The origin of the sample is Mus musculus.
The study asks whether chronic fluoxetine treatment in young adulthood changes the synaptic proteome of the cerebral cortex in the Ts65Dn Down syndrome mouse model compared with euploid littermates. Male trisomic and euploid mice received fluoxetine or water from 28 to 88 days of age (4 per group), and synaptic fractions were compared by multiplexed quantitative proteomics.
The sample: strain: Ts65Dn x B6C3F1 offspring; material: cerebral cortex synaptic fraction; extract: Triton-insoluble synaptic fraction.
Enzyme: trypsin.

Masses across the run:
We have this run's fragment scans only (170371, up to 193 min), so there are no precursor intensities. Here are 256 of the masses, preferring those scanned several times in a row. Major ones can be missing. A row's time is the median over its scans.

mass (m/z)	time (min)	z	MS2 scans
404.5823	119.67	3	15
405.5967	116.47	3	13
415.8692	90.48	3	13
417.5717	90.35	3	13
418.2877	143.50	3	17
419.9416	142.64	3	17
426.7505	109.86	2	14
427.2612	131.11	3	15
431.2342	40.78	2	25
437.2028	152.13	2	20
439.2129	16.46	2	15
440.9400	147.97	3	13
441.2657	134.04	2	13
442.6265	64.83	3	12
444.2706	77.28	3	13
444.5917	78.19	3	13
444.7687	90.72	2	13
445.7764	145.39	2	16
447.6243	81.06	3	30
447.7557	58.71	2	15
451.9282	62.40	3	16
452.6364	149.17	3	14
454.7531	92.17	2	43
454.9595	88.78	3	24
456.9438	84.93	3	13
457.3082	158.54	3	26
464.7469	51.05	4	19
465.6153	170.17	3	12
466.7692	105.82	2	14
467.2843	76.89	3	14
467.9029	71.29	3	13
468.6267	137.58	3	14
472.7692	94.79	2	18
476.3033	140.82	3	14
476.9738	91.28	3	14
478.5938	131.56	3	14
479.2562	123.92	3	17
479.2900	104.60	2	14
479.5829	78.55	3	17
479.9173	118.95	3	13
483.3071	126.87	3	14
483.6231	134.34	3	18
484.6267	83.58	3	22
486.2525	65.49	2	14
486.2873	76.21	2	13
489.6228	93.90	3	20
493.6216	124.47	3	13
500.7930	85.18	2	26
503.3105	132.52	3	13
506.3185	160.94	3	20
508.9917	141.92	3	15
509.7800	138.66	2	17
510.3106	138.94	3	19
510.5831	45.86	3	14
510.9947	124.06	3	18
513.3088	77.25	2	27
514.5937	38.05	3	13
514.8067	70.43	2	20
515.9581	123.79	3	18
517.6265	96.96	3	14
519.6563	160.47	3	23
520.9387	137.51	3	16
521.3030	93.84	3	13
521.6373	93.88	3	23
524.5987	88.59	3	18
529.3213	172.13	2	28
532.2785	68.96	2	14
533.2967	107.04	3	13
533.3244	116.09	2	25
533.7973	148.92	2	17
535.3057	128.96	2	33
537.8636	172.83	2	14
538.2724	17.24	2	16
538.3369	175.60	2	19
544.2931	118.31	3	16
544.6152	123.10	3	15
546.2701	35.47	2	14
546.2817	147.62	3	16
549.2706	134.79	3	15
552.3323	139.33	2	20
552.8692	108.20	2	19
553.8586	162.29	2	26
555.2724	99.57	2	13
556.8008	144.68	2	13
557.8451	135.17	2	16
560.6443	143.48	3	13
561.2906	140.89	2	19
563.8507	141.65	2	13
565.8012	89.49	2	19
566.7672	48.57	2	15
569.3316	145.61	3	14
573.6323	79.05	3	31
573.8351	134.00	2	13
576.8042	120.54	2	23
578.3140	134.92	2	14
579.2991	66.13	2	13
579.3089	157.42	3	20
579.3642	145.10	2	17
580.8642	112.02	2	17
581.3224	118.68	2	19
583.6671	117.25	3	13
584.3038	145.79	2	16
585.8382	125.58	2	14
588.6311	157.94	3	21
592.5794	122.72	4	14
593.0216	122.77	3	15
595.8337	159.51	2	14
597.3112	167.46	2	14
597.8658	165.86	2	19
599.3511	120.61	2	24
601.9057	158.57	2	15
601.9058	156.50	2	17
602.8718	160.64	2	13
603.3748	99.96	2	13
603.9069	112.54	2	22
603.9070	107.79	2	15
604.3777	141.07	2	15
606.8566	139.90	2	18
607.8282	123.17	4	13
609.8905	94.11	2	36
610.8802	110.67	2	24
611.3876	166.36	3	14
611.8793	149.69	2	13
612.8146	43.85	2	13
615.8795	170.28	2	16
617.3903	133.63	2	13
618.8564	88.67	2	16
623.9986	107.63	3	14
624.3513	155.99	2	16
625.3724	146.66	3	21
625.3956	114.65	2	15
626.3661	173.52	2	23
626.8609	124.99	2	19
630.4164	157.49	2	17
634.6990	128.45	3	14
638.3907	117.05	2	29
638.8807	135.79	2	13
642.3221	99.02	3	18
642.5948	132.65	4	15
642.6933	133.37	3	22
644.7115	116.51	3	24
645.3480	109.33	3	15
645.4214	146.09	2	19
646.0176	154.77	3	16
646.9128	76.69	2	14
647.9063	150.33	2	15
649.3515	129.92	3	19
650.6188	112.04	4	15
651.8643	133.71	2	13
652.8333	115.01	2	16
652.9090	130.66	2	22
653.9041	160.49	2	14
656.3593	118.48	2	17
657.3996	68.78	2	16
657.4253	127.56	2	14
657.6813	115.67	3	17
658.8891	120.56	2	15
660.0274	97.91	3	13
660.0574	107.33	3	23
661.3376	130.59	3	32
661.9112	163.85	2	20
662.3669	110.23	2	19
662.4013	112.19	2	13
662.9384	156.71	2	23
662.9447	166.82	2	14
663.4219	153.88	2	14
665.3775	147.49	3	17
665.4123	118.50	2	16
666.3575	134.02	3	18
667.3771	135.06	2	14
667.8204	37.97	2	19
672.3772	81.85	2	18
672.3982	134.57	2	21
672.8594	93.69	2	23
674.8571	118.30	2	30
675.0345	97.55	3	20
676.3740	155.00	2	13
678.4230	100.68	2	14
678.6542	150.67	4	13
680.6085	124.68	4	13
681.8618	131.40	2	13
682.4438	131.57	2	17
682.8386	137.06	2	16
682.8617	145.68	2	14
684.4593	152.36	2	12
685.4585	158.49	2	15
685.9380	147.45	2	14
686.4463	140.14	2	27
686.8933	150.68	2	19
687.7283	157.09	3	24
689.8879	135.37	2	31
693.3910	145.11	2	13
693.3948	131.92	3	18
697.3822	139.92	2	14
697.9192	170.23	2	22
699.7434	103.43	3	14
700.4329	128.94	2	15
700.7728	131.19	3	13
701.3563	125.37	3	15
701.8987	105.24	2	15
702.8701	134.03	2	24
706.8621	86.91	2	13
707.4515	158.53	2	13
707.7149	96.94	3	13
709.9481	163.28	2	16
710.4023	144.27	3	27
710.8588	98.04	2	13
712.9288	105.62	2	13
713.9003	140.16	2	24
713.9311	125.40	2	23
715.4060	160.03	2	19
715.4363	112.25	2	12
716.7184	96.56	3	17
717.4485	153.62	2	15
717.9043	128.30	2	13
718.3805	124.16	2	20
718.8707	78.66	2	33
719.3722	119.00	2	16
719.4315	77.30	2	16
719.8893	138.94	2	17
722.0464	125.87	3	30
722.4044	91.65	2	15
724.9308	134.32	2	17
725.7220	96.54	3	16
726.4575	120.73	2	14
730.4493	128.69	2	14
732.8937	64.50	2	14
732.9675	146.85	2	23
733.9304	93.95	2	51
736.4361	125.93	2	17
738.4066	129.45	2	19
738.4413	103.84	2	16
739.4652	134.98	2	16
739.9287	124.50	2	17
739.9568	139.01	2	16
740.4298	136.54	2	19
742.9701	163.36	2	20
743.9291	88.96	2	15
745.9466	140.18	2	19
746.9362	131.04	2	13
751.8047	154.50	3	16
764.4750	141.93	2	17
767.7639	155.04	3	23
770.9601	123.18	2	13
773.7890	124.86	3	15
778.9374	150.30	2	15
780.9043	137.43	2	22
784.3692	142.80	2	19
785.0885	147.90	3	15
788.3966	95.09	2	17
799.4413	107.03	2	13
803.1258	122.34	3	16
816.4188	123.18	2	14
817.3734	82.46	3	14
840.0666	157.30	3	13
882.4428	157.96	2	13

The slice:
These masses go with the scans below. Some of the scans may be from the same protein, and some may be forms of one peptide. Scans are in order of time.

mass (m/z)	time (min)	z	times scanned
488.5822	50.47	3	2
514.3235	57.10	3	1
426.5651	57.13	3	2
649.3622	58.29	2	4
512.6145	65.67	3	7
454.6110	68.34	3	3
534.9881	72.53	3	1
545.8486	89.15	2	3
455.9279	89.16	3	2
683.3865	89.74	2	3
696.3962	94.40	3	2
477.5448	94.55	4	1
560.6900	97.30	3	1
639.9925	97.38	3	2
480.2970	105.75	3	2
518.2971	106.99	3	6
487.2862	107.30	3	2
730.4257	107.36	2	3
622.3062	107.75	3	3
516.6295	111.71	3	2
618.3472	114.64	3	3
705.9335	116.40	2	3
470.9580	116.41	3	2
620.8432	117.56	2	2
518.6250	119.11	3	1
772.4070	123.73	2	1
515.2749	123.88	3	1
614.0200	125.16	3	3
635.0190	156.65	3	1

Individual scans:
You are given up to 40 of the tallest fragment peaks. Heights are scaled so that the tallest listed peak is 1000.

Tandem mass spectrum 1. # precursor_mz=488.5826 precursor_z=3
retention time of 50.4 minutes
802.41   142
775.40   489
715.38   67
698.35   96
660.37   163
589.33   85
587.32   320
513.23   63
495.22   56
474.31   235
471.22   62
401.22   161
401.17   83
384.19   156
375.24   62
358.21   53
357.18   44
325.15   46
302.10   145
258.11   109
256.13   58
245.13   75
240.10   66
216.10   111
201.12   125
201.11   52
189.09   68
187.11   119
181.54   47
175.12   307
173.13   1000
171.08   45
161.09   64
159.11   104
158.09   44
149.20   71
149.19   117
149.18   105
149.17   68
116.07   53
Peak identities:
y1-NH3+	158.09
a2+	161.09
b2-H2O+	171.08
y1+	175.12
b2+	189.09
y3++	201.11
b3-H2O+	258.11
b4-H2O+	357.18
y3-NH3+	384.19
y3+	401.22
y4-NH3+	471.22
y5+	587.32
y6-NH3+	698.35
y6+	715.38
y7+	802.41
Proposed peptide: TSSVSSISQVSPER (very likely)
Protein: Phosphatidylinositol 4-kinase alpha (Pi4ka, E9Q3L2)

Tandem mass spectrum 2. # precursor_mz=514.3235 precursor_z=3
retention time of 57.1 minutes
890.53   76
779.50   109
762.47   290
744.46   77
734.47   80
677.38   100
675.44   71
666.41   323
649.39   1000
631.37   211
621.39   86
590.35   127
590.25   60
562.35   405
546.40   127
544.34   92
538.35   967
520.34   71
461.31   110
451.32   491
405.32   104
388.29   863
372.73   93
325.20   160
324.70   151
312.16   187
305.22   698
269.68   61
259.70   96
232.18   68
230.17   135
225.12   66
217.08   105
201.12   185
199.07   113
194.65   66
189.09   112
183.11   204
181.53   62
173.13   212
Peak identities:
a2+	173.13
b2-H2O+	183.11
SE-CO internal	189.09
SE-H2O internal	199.07
b2+	201.12
SE internal	217.08
y2++	269.68
whole tag	305.22
b3-H2O+	312.16
y3-H2O++	324.70
y3-NH3++	325.20
b4-H2O++	372.73
y1+	451.32
y2-H2O+	520.34
y2+	538.35
EK[+304.2071]-H2O internal	544.34
K[+304.2071]L internal	546.40
EK[+304.2071] internal	562.35
y3-NH3+	649.39
y3+	666.41
EK[+304.2071]L internal	675.44
a4+	734.47
b4-H2O+	744.46
b4+	762.47
y4+	779.50
Proposed peptide: LSEK[+304.2071]LQSK[+304.2071] (near certain)
Protein: Phosphatidylinositol 4-kinase alpha (Pi4ka, E9Q3L2)

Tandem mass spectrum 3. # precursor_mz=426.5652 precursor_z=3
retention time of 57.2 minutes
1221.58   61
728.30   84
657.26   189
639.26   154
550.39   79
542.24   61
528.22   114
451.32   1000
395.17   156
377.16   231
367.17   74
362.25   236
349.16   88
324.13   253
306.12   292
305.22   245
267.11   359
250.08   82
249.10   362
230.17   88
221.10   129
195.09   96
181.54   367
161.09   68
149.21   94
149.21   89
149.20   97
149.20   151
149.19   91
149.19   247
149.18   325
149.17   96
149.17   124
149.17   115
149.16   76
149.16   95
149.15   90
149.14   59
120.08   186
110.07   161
Peak identities:
imm H	110.07
imm F	120.08
HG internal	195.09
b2-H2O+	249.10
b2+	267.11
whole tag	305.22
b3-H2O+	306.12
b3+	324.13
a4+	367.17
b4-H2O+	377.16
b4+	395.17
y1+	451.32
b5+	542.24
y2+	550.39
b6-H2O+	639.26
b6+	657.26
b7+	728.30
Proposed peptide: EHGAFDAVK[+304.2071] (near certain)
Protein: C-1-tetrahydrofolate synthase, cytoplasmic (Mthfd1, Q922D8)

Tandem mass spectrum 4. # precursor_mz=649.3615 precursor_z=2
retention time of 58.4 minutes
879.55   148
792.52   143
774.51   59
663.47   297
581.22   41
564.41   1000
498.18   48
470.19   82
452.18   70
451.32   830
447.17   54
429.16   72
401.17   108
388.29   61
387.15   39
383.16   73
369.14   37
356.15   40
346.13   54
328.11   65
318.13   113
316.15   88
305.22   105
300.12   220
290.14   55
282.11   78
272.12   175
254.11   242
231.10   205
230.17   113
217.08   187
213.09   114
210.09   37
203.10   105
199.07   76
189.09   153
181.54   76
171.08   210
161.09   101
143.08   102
Peak identities:
a2+	161.09
b2-H2O+	171.08
b2+	189.09
ES-H2O internal	199.07
TE-CO internal	203.10
TE-H2O internal	213.09
ES internal	217.08
TE internal	231.10
b3-H2O+	272.12
b3+	290.14
STE-H2O internal	300.12
whole tag	305.22
SEV internal	316.15
STE internal	318.13
ESE-H2O internal	328.11
ESE internal	346.13
b4-H2O+	401.17
TESE internal	447.17
y1+	451.32
y2+	564.41
y3+	663.47
y4-H2O+	774.51
y4+	792.52
y5+	879.55
Proposed peptide: TSTESEVLK[+304.2071] (near certain)
Protein: C-1-tetrahydrofolate synthase, cytoplasmic (Mthfd1, Q922D8)

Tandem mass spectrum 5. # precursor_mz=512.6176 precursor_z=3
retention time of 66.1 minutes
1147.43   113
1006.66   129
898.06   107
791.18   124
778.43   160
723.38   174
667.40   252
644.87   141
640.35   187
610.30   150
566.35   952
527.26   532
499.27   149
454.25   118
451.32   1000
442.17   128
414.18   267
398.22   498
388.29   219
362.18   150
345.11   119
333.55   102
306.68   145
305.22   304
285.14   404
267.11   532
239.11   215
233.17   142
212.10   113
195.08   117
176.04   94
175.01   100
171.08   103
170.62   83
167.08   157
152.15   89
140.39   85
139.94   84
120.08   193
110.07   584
Peak identities:
imm H	110.07
imm F	120.08
a2+	233.17
HE-CO internal	239.11
HE internal	267.11
FH internal	285.14
whole tag	305.22
b3+	398.22
FHE internal	414.18
y1+	451.32
a4+	499.27
b4+	527.26
y2+	566.35
b5+	640.35
y3+	667.40
b6-H2O+	723.38
y4-NH3+	778.43
Proposed peptide: IFHELTQTDK[+304.2071] (near certain)
Protein: C-1-tetrahydrofolate synthase, cytoplasmic (Mthfd1, Q922D8)

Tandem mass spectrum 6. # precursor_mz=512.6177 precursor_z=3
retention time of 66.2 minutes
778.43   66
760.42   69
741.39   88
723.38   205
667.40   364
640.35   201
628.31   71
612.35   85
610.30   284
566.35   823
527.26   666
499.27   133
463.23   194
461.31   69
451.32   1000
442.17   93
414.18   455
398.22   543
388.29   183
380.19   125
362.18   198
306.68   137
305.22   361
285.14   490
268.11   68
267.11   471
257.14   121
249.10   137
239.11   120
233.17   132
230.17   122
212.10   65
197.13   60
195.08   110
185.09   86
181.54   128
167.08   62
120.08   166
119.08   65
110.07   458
The same precursor as scan 5 and at about the same time. The peaks in common include that scan's b3+, b4+, b5+, y1+, y2+ and y3+.
Peak identities:
imm H	110.07
imm F	120.08
a2+	233.17
HE-CO internal	239.11
HE-H2O internal	249.10
FH-CO internal	257.14
HE internal	267.11
FH internal	285.14
whole tag	305.22
HEL-H2O internal	362.18
HEL internal	380.19
b3+	398.22
FHE internal	414.18
y1+	451.32
a4+	499.27
b4+	527.26
y2+	566.35
a5+	612.35
b5+	640.35
y3+	667.40
b6-H2O+	723.38
b6+	741.39
y4-NH3+	778.43
Proposed peptide: IFHELTQTDK[+304.2071] (near certain)
Protein: C-1-tetrahydrofolate synthase, cytoplasmic (Mthfd1, Q922D8)

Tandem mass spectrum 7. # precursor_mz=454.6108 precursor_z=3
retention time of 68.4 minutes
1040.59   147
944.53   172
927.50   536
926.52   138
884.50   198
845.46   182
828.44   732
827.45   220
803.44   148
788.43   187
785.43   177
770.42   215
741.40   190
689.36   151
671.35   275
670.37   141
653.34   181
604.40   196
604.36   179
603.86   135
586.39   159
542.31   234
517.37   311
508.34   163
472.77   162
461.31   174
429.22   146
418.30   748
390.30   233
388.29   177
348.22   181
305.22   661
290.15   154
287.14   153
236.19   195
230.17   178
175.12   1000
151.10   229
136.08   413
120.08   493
Peak identities:
y1+	175.12
SAQ internal	287.14
y2+	290.15
whole tag	305.22
a1+	390.30
b1+	418.30
y3-NH3+	429.22
y8++	472.77
b2+	517.37
y4-NH3+	542.31
b3-H2O+	586.39
b3+	604.40
y5-NH3+	670.37
y6-NH3+	741.40
y7-H2O+	827.45
y7-NH3+	828.44
y7+	845.46
y8-H2O+	926.52
y8-NH3+	927.50
y8+	944.53
Proposed peptide: [+304.2071]-LVSAQIRDR (near certain)
Protein: C-1-tetrahydrofolate synthase, cytoplasmic (Mthfd1, Q922D8)

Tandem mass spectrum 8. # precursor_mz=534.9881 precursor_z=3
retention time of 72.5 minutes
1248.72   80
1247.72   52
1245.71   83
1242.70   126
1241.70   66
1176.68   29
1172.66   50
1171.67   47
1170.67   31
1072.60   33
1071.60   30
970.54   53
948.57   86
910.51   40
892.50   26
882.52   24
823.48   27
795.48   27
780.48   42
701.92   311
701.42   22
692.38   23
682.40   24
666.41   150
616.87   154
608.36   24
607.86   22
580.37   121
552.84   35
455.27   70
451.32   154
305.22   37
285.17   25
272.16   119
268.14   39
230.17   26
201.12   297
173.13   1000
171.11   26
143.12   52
Peak identities:
AV-CO internal	143.12
AV internal	171.11
a2+	173.13
b2+	201.12
b3+	272.16
QR internal	285.17
whole tag	305.22
y1+	451.32
AVQR internal	455.27
y7++	552.84
y2+	580.37
y8-H2O++	607.86
y8-NH3++	608.36
y8++	616.87
y9++	666.41
y10++	701.92
y4+	780.48
a8+	795.48
b8+	823.48
a9+	882.52
b9-H2O+	892.50
b9+	910.51
y6+	948.57
Proposed peptide: SLAVQRPASLEK[+304.2071] (near certain)
Protein: Phosphatidylinositol 4-kinase alpha (Pi4ka, E9Q3L2)

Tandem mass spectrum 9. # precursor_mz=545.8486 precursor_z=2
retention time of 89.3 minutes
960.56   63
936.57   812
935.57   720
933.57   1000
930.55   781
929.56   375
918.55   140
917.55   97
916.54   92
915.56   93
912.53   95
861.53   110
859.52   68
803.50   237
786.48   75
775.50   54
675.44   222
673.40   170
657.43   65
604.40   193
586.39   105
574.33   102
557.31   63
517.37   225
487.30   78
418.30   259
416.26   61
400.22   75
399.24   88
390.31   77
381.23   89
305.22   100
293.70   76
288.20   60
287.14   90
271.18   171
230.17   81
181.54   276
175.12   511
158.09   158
Compared with scan 7, the neutral mass is about 271.13 Da lighter. Shared peaks include that scan's b1+, b2+, b3+ and y1+. Shifted by that mass: scan 7's y7+ to 574.33 (y5+ here), y8+ to 673.40 (y6+ here).
Peak identities:
y1-NH3+	158.09
y1+	175.12
y2-NH3+	271.18
SAQ internal	287.14
y2+	288.20
whole tag	305.22
a1+	390.31
y3-NH3+	399.24
SAQI internal	400.22
y3+	416.26
b1+	418.30
y4+	487.30
b2+	517.37
y5-NH3+	557.31
y5+	574.33
b3-H2O+	586.39
b3+	604.40
b4-H2O+	657.43
y6+	673.40
b4+	675.44
a5+	775.50
b5+	803.50
Proposed peptide: [+304.2071]-LVSAQIR (near certain)
Protein: C-1-tetrahydrofolate synthase, cytoplasmic (Mthfd1, Q922D8)

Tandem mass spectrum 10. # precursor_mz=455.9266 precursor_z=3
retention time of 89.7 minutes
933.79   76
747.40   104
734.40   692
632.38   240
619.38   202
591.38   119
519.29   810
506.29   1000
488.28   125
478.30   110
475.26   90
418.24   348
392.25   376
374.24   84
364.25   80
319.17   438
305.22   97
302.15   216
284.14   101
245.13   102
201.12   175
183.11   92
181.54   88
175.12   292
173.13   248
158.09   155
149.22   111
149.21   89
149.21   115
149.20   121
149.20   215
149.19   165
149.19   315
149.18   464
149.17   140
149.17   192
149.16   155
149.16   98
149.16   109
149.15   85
Peak identities:
y1-NH3+	158.09
TV-CO internal	173.13
y1+	175.12
TV-H2O internal	183.11
TV internal	201.12
y2-NH3+	245.13
y3-NH3+	302.15
whole tag	305.22
y3+	319.17
a1+	364.25
b1+	392.25
y4+	418.24
a2+	478.30
b2-H2O+	488.28
b2+	506.29
y5+	519.29
a3+	591.38
b3+	619.38
y6+	632.38
b4+	734.40
y7+	747.40
Proposed peptide: [+304.2071]-SNLDITVGSR (near certain)
Protein: Phosphatidylinositol 4-kinase alpha (Pi4ka, E9Q3L2)

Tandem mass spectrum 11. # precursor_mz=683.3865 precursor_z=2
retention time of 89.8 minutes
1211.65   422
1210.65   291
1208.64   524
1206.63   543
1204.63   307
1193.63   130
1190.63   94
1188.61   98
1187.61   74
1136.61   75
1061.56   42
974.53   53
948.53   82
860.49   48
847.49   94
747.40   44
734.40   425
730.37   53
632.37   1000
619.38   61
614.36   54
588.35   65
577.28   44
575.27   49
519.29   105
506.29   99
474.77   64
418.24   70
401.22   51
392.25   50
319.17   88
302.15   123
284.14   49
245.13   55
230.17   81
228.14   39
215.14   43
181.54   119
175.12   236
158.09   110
The same neutral mass as scan 10, at another charge and at about the same time. Recurring here: scan 10's b3+, b4+, y1+, y3+, y4+, y5+, y6+ and y7+.
Peak identities:
y1-NH3+	158.09
y1+	175.12
IT internal	215.14
NL internal	228.14
y2-NH3+	245.13
y3-NH3+	302.15
y3+	319.17
b1+	392.25
y4-NH3+	401.22
y4+	418.24
b2+	506.29
y5+	519.29
y6-H2O+	614.36
b3+	619.38
y6+	632.37
y7-NH3+	730.37
b4+	734.40
y7+	747.40
b5+	847.49
y8+	860.49
b6+	948.53
y9+	974.53
Proposed peptide: [+304.2071]-SNLDITVGSR (near certain)
Protein: Phosphatidylinositol 4-kinase alpha (Pi4ka, E9Q3L2)

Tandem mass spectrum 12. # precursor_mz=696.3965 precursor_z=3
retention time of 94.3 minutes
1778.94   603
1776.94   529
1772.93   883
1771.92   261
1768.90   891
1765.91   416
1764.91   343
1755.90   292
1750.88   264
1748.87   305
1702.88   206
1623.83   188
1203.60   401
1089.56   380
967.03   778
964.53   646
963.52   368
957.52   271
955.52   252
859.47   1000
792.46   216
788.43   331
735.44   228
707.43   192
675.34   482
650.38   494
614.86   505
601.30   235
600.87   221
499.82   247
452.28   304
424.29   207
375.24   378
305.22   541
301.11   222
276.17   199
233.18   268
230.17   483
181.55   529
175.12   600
Peak identities:
y1+	175.12
y2+	276.17
GNE internal	301.11
whole tag	305.22
y3+	375.24
a1+	424.29
b1+	452.28
b3++	499.82
y5-NH3+	601.30
b5++	614.86
b6++	650.38
y6+	675.34
b8++	735.44
y7+	788.43
b9++	792.46
y8+	859.47
y10+	1089.56
y11+	1203.60
Proposed peptide: [+304.2071]-FK[+304.2071]NTEAIGNEVTR (near certain)
Protein: Phosphatidylinositol 4-kinase alpha (Pi4ka, E9Q3L2)

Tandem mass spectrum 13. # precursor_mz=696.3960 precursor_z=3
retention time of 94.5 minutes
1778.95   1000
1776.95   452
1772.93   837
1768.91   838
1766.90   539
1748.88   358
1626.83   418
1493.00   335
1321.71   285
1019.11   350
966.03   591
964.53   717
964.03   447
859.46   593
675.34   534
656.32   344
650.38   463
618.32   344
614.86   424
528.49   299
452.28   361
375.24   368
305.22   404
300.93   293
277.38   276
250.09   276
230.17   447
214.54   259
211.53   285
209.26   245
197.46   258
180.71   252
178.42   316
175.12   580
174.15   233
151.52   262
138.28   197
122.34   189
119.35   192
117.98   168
The same precursor as scan 12 and at about the same time. Shared peaks include scan 12's b1+, b5++, b6++, y1+, y3+, y6+ and y8+.
Peak identities:
y1+	175.12
whole tag	305.22
y3+	375.24
b1+	452.28
b5++	614.86
y5+	618.32
b6++	650.38
y6+	675.34
y8+	859.46
Proposed peptide: [+304.2071]-FK[+304.2071]NTEAIGNEVTR (near certain)
Protein: Phosphatidylinositol 4-kinase alpha (Pi4ka, E9Q3L2)

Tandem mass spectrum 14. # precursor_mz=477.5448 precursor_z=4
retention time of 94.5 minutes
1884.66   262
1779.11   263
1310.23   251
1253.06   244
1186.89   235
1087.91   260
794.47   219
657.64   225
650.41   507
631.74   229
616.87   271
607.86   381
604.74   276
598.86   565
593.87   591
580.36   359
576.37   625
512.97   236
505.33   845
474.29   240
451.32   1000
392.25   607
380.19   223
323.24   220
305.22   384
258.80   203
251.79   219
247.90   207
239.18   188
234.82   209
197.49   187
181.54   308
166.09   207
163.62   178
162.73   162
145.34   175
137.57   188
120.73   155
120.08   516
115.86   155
Compared with scan 8, the neutral mass is about 304.21 Da heavier. The peaks in common include scan 8's y1+, y2+ and y8++. Shifted by that mass: scan 8's b2+ to 505.33, b3+ to 576.37.
Peak identities:
whole tag	305.22
b1+	392.25
y1+	451.32
b2+	505.33
b3+	576.37
y2+	580.36
b9-H2O++	598.86
b9++	607.86
y8++	616.87
Proposed peptide: [+304.2071]-SLAVQRPASLEK[+304.2071] (near certain)
Protein: Phosphatidylinositol 4-kinase alpha (Pi4ka, E9Q3L2)

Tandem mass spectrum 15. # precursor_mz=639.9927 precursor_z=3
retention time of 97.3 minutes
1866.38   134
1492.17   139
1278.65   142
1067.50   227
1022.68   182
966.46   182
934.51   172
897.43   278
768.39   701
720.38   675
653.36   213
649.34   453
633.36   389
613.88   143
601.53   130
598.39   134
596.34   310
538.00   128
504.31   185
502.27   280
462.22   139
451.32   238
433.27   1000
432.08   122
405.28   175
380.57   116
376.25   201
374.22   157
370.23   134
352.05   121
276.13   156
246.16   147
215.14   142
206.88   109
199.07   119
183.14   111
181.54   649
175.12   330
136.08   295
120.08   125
Peak identities:
imm F	120.08
imm Y	136.08
y1+	175.12
TL internal	215.14
y2+	246.16
FQ internal	276.13
y3+	374.22
a1+	405.28
b1+	433.27
y4+	502.27
b2+	596.34
y5+	649.34
b3+	653.36
y6+	720.38
b4+	768.39
b5+	897.43
y8+	934.51
b6-H2O+	966.46
b7-H2O+	1067.50
Proposed peptide: [+304.2071]-QYGDESTLAFQQAR (near certain)
Protein: Phosphatidylinositol 4-kinase alpha (Pi4ka, E9Q3L2)

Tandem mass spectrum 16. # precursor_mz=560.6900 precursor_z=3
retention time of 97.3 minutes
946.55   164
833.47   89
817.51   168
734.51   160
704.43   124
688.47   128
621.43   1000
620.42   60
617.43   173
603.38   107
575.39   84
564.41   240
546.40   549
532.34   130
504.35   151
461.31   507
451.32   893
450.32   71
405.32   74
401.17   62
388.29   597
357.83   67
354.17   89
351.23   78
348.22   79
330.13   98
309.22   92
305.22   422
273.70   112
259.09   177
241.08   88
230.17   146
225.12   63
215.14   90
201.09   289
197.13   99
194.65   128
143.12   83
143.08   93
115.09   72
Peak identities:
AA-CO internal	115.09
AA internal	143.08
AE internal	201.09
EE-H2O internal	241.08
EE internal	259.09
b2++	273.70
whole tag	305.22
b3++	309.22
AEE internal	330.13
AAEE internal	401.17
y1+	451.32
K[+304.2071]A internal	504.35
b2+	546.40
y2+	564.41
K[+304.2071]AA internal	575.39
b3+	617.43
y3+	621.43
b4+	688.47
K[+304.2071]AAE internal	704.43
y4+	734.51
b5+	817.51
b6+	946.55
Proposed peptide: LK[+304.2071]AAEEIGIK[+304.2071] (near certain)
Protein: C-1-tetrahydrofolate synthase, cytoplasmic (Mthfd1, Q922D8)

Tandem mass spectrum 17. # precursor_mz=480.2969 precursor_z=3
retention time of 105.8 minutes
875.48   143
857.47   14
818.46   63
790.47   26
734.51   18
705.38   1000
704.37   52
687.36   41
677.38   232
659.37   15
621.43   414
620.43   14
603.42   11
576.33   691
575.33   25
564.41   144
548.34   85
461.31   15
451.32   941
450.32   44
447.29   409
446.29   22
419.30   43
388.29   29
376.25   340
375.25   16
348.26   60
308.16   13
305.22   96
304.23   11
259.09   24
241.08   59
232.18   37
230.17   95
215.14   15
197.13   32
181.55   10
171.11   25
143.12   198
Compared with scan 16, the neutral mass is about 241.18 Da lighter. Recurring here: that scan's y1+, y2+, y3+ and y4+. Moved by the same mass: that scan's b3+ to 376.25 (b1+ here), b4+ to 447.29 (b2+ here), b5+ to 576.33 (b3+ here), b6+ to 705.38 (b4+ here).
Peak identities:
IG-CO internal	143.12
IG internal	171.11
EE-H2O internal	241.08
EE internal	259.09
whole tag	305.22
a1+	348.26
b1+	376.25
a2+	419.30
b2+	447.29
y1+	451.32
a3+	548.34
y2+	564.41
b3+	576.33
y3-H2O+	603.42
y3+	621.43
a4+	677.38
b4-H2O+	687.36
b4+	705.38
y4+	734.51
a5+	790.47
b5+	818.46
b6-H2O+	857.47
b6+	875.48
Proposed peptide: [+304.2071]-AAEEIGIK[+304.2071] (near certain)
Protein: C-1-tetrahydrofolate synthase, cytoplasmic (Mthfd1, Q922D8)

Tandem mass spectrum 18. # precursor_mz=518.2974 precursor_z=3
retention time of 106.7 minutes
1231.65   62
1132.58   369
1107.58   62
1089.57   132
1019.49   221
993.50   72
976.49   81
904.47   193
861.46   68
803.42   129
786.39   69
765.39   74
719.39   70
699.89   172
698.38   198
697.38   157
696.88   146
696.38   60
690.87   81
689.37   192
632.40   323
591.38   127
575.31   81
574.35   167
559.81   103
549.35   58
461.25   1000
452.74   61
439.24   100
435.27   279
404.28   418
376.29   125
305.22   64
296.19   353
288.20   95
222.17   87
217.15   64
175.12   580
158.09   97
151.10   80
Peak identities:
y1-NH3+	158.09
y1+	175.12
y2+	288.20
y4++	296.19
whole tag	305.22
a1+	376.29
b1+	404.28
y3+	435.27
y7-NH3++	452.74
y7++	461.25
b7++	559.81
y4-NH3+	574.35
y9++	575.31
y4+	591.38
b3+	632.40
y5-NH3+	689.37
y6-NH3+	803.42
y7-NH3+	904.47
y8-NH3+	1019.49
y9-NH3+	1132.58
Proposed peptide: [+304.2071]-VLDTNDRFLR (near certain)
Protein: C-1-tetrahydrofolate synthase, cytoplasmic (Mthfd1, Q922D8) (or a close relative)

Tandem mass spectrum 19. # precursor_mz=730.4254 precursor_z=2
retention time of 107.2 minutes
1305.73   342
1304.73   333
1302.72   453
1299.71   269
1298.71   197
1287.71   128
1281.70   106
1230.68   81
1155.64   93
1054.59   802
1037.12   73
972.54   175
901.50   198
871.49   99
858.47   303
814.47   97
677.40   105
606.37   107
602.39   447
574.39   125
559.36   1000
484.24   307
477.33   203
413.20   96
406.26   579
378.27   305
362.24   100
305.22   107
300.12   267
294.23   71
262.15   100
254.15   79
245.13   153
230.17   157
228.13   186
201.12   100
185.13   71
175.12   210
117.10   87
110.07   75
Peak identities:
y1+	175.12
IA internal	185.13
IS internal	201.12
y2-NH3+	245.13
y2+	262.15
PSD internal	300.12
whole tag	305.22
a1+	378.27
b1+	406.26
PSDI internal	413.20
PSDIA internal	484.24
y5+	559.36
a3+	574.39
b3+	602.39
y8+	858.47
b6+	901.50
y10+	1054.59
Proposed peptide: [+304.2071]-TPVPSDIAISR (near certain)
Protein: C-1-tetrahydrofolate synthase, cytoplasmic (Mthfd1, Q922D8)

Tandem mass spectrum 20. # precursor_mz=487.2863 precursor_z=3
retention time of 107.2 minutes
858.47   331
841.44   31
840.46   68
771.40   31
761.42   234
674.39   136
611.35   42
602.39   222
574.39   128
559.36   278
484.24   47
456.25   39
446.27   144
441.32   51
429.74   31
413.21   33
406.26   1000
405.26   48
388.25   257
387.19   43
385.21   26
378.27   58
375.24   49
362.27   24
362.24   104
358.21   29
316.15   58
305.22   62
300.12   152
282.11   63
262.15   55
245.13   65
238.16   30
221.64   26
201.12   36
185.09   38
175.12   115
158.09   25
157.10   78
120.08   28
Same neutral mass as scan 19, in a different charge state and at about the same time. Shared peaks include that scan's b1+, b3+, y1+, y2+, y5+ and y8+.
Peak identities:
PS-CO internal	157.10
y1-NH3+	158.09
y1+	175.12
PS internal	185.09
IS internal	201.12
y2-NH3+	245.13
y2+	262.15
PSD-H2O internal	282.11
PSD internal	300.12
whole tag	305.22
SDI internal	316.15
y3-NH3+	358.21
y3+	375.24
a1+	378.27
SDIA internal	387.19
b1+	406.26
PSDI internal	413.21
y8++	429.74
y4+	446.27
PSDIA internal	484.24
y5+	559.36
a3+	574.39
b3+	602.39
y6+	674.39
y7+	761.42
y8-H2O+	840.46
y8-NH3+	841.44
y8+	858.47
Proposed peptide: [+304.2071]-TPVPSDIAISR (near certain)
Protein: C-1-tetrahydrofolate synthase, cytoplasmic (Mthfd1, Q922D8)

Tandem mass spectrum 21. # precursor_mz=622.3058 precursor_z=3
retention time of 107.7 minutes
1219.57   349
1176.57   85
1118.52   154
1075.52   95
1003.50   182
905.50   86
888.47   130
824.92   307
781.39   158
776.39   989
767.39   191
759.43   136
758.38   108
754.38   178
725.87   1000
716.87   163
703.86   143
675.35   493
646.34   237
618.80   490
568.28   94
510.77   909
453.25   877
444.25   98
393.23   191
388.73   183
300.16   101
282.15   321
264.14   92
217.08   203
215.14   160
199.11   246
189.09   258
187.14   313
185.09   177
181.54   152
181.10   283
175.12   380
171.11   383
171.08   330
Peak identities:
PT-CO internal	171.11
y1+	175.12
PT-H2O internal	181.10
TL-CO internal	187.14
a2+	189.09
PT internal	199.11
TL internal	215.14
b2+	217.08
PTT-H2O internal	282.15
PTT internal	300.16
y6++	388.73
y3+	393.23
y7-H2O++	444.25
y7++	453.25
y8++	510.77
y9++	568.28
y10++	618.80
y5-NH3+	646.34
y11++	675.35
y12-H2O++	716.87
y12++	725.87
y6-NH3+	759.43
y13-H2O++	767.39
y13++	776.39
y14++	824.92
y7-NH3+	888.47
y7+	905.50
y8-NH3+	1003.50
y9-NH3+	1118.52
y10-NH3+	1219.57
Proposed peptide: TDPTTLTDDEINRFAR (near certain)
Protein: C-1-tetrahydrofolate synthase, cytoplasmic (Mthfd1, Q922D8)

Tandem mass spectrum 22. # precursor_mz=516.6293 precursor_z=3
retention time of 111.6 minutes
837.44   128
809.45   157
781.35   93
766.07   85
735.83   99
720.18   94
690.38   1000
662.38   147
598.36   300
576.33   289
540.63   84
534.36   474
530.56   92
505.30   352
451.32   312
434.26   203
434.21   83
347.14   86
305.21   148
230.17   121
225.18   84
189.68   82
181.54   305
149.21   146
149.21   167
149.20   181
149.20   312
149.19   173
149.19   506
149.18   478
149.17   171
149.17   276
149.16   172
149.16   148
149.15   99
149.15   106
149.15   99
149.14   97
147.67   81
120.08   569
Peak identities:
imm F	120.08
whole tag	305.21
b1+	434.26
y1+	451.32
b2+	505.30
y2-CH4SO+	534.36
b3+	576.33
y2+	598.36
a4+	662.38
b4+	690.38
a5+	809.45
b5+	837.44
Proposed peptide: [+304.2071]-EAANFIM[+15.9949]K[+304.2071] (near certain)
Protein: Phosphatidylinositol 4-kinase alpha (Pi4ka, E9Q3L2)

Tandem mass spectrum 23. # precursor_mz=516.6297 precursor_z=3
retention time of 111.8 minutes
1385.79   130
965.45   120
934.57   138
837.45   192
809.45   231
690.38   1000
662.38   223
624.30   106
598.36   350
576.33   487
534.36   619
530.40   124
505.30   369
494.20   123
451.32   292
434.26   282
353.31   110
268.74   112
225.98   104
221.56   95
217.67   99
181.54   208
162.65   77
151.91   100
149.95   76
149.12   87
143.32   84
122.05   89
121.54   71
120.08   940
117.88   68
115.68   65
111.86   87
Same precursor as scan 22 and at about the same time. The peaks in common include that scan's b1+, b2+, b3+, b4+, b5+, y1+ and y2+.
Peak identities:
imm F	120.08
b1+	434.26
y1+	451.32
b2+	505.30
y2-CH4SO+	534.36
b3+	576.33
y2+	598.36
a4+	662.38
b4+	690.38
a5+	809.45
b5+	837.45
Proposed peptide: [+304.2071]-EAANFIM[+15.9949]K[+304.2071] (near certain)
Protein: Phosphatidylinositol 4-kinase alpha (Pi4ka, E9Q3L2)

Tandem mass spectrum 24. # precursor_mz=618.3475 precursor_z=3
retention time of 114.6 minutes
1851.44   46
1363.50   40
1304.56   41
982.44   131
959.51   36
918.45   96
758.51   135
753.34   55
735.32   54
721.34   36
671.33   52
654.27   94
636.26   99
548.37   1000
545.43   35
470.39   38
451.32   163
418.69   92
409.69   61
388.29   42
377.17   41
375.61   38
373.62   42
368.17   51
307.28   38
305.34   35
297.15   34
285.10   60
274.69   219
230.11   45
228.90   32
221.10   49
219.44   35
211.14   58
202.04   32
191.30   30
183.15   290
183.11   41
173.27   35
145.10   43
Peak identities:
LP-CO internal	183.15
LP internal	211.14
b2-CH4SO+	221.10
TAG internal	230.11
y2++	274.69
b2+	285.10
b8-H2O++	368.17
b8++	377.17
b9-H2O++	418.69
y1+	451.32
y2+	548.37
b7-H2O+	636.26
b7+	654.27
b8-H2O+	735.32
b8+	753.34
y4+	758.51
b11-CH4SO+	918.45
b11+	982.44
Proposed peptide: M[+15.9949]HGGGPTVTAGLPLPK[+304.2071] (very likely)
Protein: C-1-tetrahydrofolate synthase, cytoplasmic (Mthfd1, Q922D8)

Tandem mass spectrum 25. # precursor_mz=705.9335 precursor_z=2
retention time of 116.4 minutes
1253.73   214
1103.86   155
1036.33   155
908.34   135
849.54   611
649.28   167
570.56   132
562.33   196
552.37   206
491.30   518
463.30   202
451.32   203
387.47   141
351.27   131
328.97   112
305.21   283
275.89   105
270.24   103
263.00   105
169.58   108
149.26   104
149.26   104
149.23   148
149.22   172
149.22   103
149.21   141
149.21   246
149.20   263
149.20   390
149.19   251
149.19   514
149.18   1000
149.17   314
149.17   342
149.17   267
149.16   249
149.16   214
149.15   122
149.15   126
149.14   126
Peak identities:
whole tag	305.21
y1+	451.32
a1+	463.30
b1+	491.30
y2+	552.37
b2+	562.33
y5+	849.54
Proposed peptide: [+304.2071]-WAPTVTK[+304.2071] (very likely)
Protein: Phosphatidylinositol 4-kinase alpha (Pi4ka, E9Q3L2)

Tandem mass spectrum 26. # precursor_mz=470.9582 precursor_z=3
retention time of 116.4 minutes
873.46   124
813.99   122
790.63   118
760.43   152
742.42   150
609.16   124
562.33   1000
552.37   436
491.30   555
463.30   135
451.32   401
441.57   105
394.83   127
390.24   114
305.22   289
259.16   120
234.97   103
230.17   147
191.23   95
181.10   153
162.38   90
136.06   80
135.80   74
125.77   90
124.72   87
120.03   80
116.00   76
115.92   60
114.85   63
The same neutral mass as scan 25, at another charge and at about the same time. Recurring here: that scan's b1+, b2+, y1+ and y2+.
Peak identities:
whole tag	305.22
y1+	451.32
a1+	463.30
b1+	491.30
y2+	552.37
b2+	562.33
b4-H2O+	742.42
b4+	760.43
Proposed peptide: [+304.2071]-WAPTVTK[+304.2071] (near certain)
Protein: Phosphatidylinositol 4-kinase alpha (Pi4ka, E9Q3L2)

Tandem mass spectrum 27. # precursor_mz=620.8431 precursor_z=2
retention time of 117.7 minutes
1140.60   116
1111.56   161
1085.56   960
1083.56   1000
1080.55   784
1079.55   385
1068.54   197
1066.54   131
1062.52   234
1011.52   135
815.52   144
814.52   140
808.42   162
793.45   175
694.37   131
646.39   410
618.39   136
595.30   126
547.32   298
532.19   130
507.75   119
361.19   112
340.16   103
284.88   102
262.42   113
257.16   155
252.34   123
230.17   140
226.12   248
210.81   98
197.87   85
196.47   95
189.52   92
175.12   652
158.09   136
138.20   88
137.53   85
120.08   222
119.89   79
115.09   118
Peak identities:
imm F	120.08
y1-NH3+	158.09
y1+	175.12
y2-NH3+	257.16
NVF internal	361.19
b2+	547.32
y5+	595.30
a3+	618.39
b3+	646.39
y6+	694.37
b4+	793.45
y7+	808.42
Proposed peptide: [+304.2071]-QNVFACVR (near certain)
Protein: C-1-tetrahydrofolate synthase, cytoplasmic (Mthfd1, Q922D8)

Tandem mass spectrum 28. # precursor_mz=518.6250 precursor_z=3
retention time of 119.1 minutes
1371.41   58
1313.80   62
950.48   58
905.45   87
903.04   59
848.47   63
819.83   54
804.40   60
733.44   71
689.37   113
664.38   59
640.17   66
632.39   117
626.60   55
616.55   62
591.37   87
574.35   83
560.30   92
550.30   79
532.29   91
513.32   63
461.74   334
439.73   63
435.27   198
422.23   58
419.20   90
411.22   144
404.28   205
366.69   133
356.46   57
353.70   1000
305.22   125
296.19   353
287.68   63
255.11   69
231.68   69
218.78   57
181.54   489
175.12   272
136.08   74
Compared with scan 18, the neutral mass is about 0.98 Da heavier. Shared peaks include scan 18's b1+, b3+, y1+, y3+, y4+ and y4++. Shifted by that mass, divided by the ion's charge: that scan's b7++ to 560.30, y7++ to 461.74.
Peak identities:
y1+	175.12
y4-NH3++	287.68
y4++	296.19
whole tag	305.22
y5++	353.70
b1+	404.28
y6++	411.22
DRF internal	419.20
y3+	435.27
y7++	461.74
DRFL internal	532.29
b7++	560.30
y4-NH3+	574.35
y4+	591.37
b3+	632.39
y5-NH3+	689.37
b4+	733.44
y6-NH3+	804.40
b5+	848.47
y7-NH3+	905.45
Proposed peptide: [+304.2071]-VLDTN[+0.9840]DRFLR (near certain)
Protein: C-1-tetrahydrofolate synthase, cytoplasmic (Mthfd1, Q922D8) (or a close relative)

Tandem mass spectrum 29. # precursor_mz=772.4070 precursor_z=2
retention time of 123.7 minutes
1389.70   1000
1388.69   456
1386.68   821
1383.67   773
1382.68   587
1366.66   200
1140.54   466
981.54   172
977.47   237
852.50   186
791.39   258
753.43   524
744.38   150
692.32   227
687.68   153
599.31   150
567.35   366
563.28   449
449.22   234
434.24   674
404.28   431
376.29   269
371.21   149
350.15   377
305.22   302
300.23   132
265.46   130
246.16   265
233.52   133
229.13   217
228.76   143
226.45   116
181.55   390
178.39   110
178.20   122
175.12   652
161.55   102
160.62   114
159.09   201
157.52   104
Peak identities:
imm W	159.09
y1+	175.12
y2-NH3+	229.13
y2+	246.16
whole tag	305.22
YW internal	350.15
a1+	376.29
b1+	404.28
y4+	434.24
YWV internal	449.22
y5+	563.28
b2+	567.35
y6+	692.32
b3+	753.43
y7+	791.39
b4+	852.50
y8+	977.47
b5+	981.54
y9+	1140.54
Proposed peptide: [+304.2071]-VYWVEESTAR (near certain)
Protein: Phosphatidylinositol 4-kinase alpha (Pi4ka, E9Q3L2)

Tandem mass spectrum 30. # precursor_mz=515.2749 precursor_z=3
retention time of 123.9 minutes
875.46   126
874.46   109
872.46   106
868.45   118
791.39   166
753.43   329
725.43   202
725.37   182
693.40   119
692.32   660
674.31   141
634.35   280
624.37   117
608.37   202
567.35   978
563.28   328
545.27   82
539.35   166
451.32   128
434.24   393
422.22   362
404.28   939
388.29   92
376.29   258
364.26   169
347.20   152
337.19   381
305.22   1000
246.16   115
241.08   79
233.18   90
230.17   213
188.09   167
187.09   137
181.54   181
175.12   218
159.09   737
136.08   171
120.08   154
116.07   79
Same neutral mass as scan 29, in a different charge state and at about the same time. Recurring here: that scan's b2+, b3+, y1+, y2+, y4+, y5+, y6+ and y7+.
Peak identities:
imm Y	136.08
imm W	159.09
y1+	175.12
y2+	246.16
whole tag	305.22
y3+	347.20
a1+	376.29
b1+	404.28
y4+	434.24
a2+	539.35
y5-H2O+	545.27
y5+	563.28
b2+	567.35
y6-H2O+	674.31
y6+	692.32
a3+	725.43
b3+	753.43
y7+	791.39
Proposed peptide: [+304.2071]-VYWVEESTAR (near certain)
Protein: Phosphatidylinositol 4-kinase alpha (Pi4ka, E9Q3L2)

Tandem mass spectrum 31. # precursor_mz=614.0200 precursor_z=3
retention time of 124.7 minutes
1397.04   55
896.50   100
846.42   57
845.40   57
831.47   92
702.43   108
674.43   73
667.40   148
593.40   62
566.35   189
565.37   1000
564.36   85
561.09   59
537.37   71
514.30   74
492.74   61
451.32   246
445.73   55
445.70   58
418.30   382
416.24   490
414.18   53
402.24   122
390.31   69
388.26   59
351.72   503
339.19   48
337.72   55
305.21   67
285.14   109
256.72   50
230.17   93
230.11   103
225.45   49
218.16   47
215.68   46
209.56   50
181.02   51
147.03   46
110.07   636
Against scan 6, the neutral mass is about 304.21 Da heavier. Recurring here: that scan's y1+, y2+ and y3+. Moved by the same mass: that scan's b3+ to 702.43, b4+ to 831.47.
Peak identities:
imm H	110.07
TQ internal	230.11
FH internal	285.14
whole tag	305.21
b3++	351.72
a1+	390.31
FHE internal	414.18
b4++	416.24
b1+	418.30
y1+	451.32
b6-H2O++	514.30
a2+	537.37
b2+	565.37
y2+	566.35
y3+	667.40
a3+	674.43
b3+	702.43
b4+	831.47
y5+	896.50
Proposed peptide: [+304.2071]-IFHELTQTDK[+304.2071] (near certain)
Protein: C-1-tetrahydrofolate synthase, cytoplasmic (Mthfd1, Q922D8)

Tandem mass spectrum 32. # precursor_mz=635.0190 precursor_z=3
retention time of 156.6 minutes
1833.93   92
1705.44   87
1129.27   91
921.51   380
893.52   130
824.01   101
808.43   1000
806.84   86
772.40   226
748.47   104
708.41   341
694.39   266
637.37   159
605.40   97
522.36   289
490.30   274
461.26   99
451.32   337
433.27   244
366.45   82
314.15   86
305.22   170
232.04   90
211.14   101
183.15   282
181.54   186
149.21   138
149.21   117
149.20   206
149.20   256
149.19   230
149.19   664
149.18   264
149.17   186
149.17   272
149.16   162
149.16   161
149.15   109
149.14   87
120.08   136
Peak identities:
imm F	120.08
whole tag	305.22
PIC internal	314.15
b1+	433.27
y1+	451.32
b2+	490.30
y2+	522.36
y3-CH4SO+	605.40
b3+	637.37
b4+	694.39
y4-CH4SO+	708.41
y4+	772.40
b5+	808.43
a6+	893.52
b6+	921.51
Proposed peptide: [+304.2071]-QGFGNLPICM[+15.9949]AK[+304.2071] (near certain)
Protein: C-1-tetrahydrofolate synthase, cytoplasmic (Mthfd1, Q922D8) (or a close relative)

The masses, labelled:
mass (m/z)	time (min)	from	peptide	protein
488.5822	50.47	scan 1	TSSVSSISQVSPER	Pi4ka
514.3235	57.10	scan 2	LSEK[+304.2071]LQSK[+304.2071]	Pi4ka
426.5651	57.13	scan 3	EHGAFDAVK[+304.2071]	Mthfd1
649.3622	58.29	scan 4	TSTESEVLK[+304.2071]	Mthfd1
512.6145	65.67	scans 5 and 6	IFHELTQTDK[+304.2071]	Mthfd1
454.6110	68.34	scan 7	[+304.2071]-LVSAQIRDR	Mthfd1
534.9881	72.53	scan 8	SLAVQRPASLEK[+304.2071]	Pi4ka
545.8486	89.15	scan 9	[+304.2071]-LVSAQIR	Mthfd1
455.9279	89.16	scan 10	[+304.2071]-SNLDITVGSR	Pi4ka
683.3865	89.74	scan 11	[+304.2071]-SNLDITVGSR	Pi4ka
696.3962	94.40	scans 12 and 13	[+304.2071]-FK[+304.2071]NTEAIGNEVTR	Pi4ka
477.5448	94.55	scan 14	[+304.2071]-SLAVQRPASLEK[+304.2071]	Pi4ka
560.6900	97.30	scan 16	LK[+304.2071]AAEEIGIK[+304.2071]	Mthfd1
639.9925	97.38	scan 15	[+304.2071]-QYGDESTLAFQQAR	Pi4ka
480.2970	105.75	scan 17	[+304.2071]-AAEEIGIK[+304.2071]	Mthfd1
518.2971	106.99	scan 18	[+304.2071]-VLDTNDRFLR	Mthfd1 (or a close relative)
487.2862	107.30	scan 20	[+304.2071]-TPVPSDIAISR	Mthfd1
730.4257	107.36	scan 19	[+304.2071]-TPVPSDIAISR	Mthfd1
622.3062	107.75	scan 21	TDPTTLTDDEINRFAR	Mthfd1
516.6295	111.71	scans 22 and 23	[+304.2071]-EAANFIM[+15.9949]K[+304.2071]	Pi4ka
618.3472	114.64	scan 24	M[+15.9949]HGGGPTVTAGLPLPK[+304.2071]	Mthfd1
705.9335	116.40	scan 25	[+304.2071]-WAPTVTK[+304.2071]	Pi4ka
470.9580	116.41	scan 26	[+304.2071]-WAPTVTK[+304.2071]	Pi4ka
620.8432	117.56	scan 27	[+304.2071]-QNVFACVR	Mthfd1
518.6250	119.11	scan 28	[+304.2071]-VLDTN[+0.9840]DRFLR	Mthfd1 (or a close relative)
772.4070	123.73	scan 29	[+304.2071]-VYWVEESTAR	Pi4ka
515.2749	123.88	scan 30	[+304.2071]-VYWVEESTAR	Pi4ka
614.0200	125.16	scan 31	[+304.2071]-IFHELTQTDK[+304.2071]	Mthfd1
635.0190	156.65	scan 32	[+304.2071]-QGFGNLPICM[+15.9949]AK[+304.2071]	Mthfd1 (or a close relative)

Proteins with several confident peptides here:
- Scans 1, 2, 8, 10, 11, 12, 13, 14, 15, 22, 23, 25, 26, 29 and 30: 9 peptides of Phosphatidylinositol 4-kinase alpha (Pi4ka, E9Q3L2). These scans cover residues 44-55, 113-122, 258-271, 465-472, 1074-1080, 1439-1448, 1565-1577, 1926-1939 and 2072-2079 of its 2105 residues.
- Scans 3, 4, 5, 6, 7, 9, 16, 17, 18, 19, 20, 21, 24, 27, 28, 31 and 32: 13 peptides of C-1-tetrahydrofolate synthase, cytoplasmic (Mthfd1, Q922D8). These scans cover residues 11-19, 57-66, 75-83, 314-324, 403-410, 464-473, 505-520, 533-542, 706-721, 776-784 and 855-866 of its 935 residues. 2 of the peptides could also come from a close relative.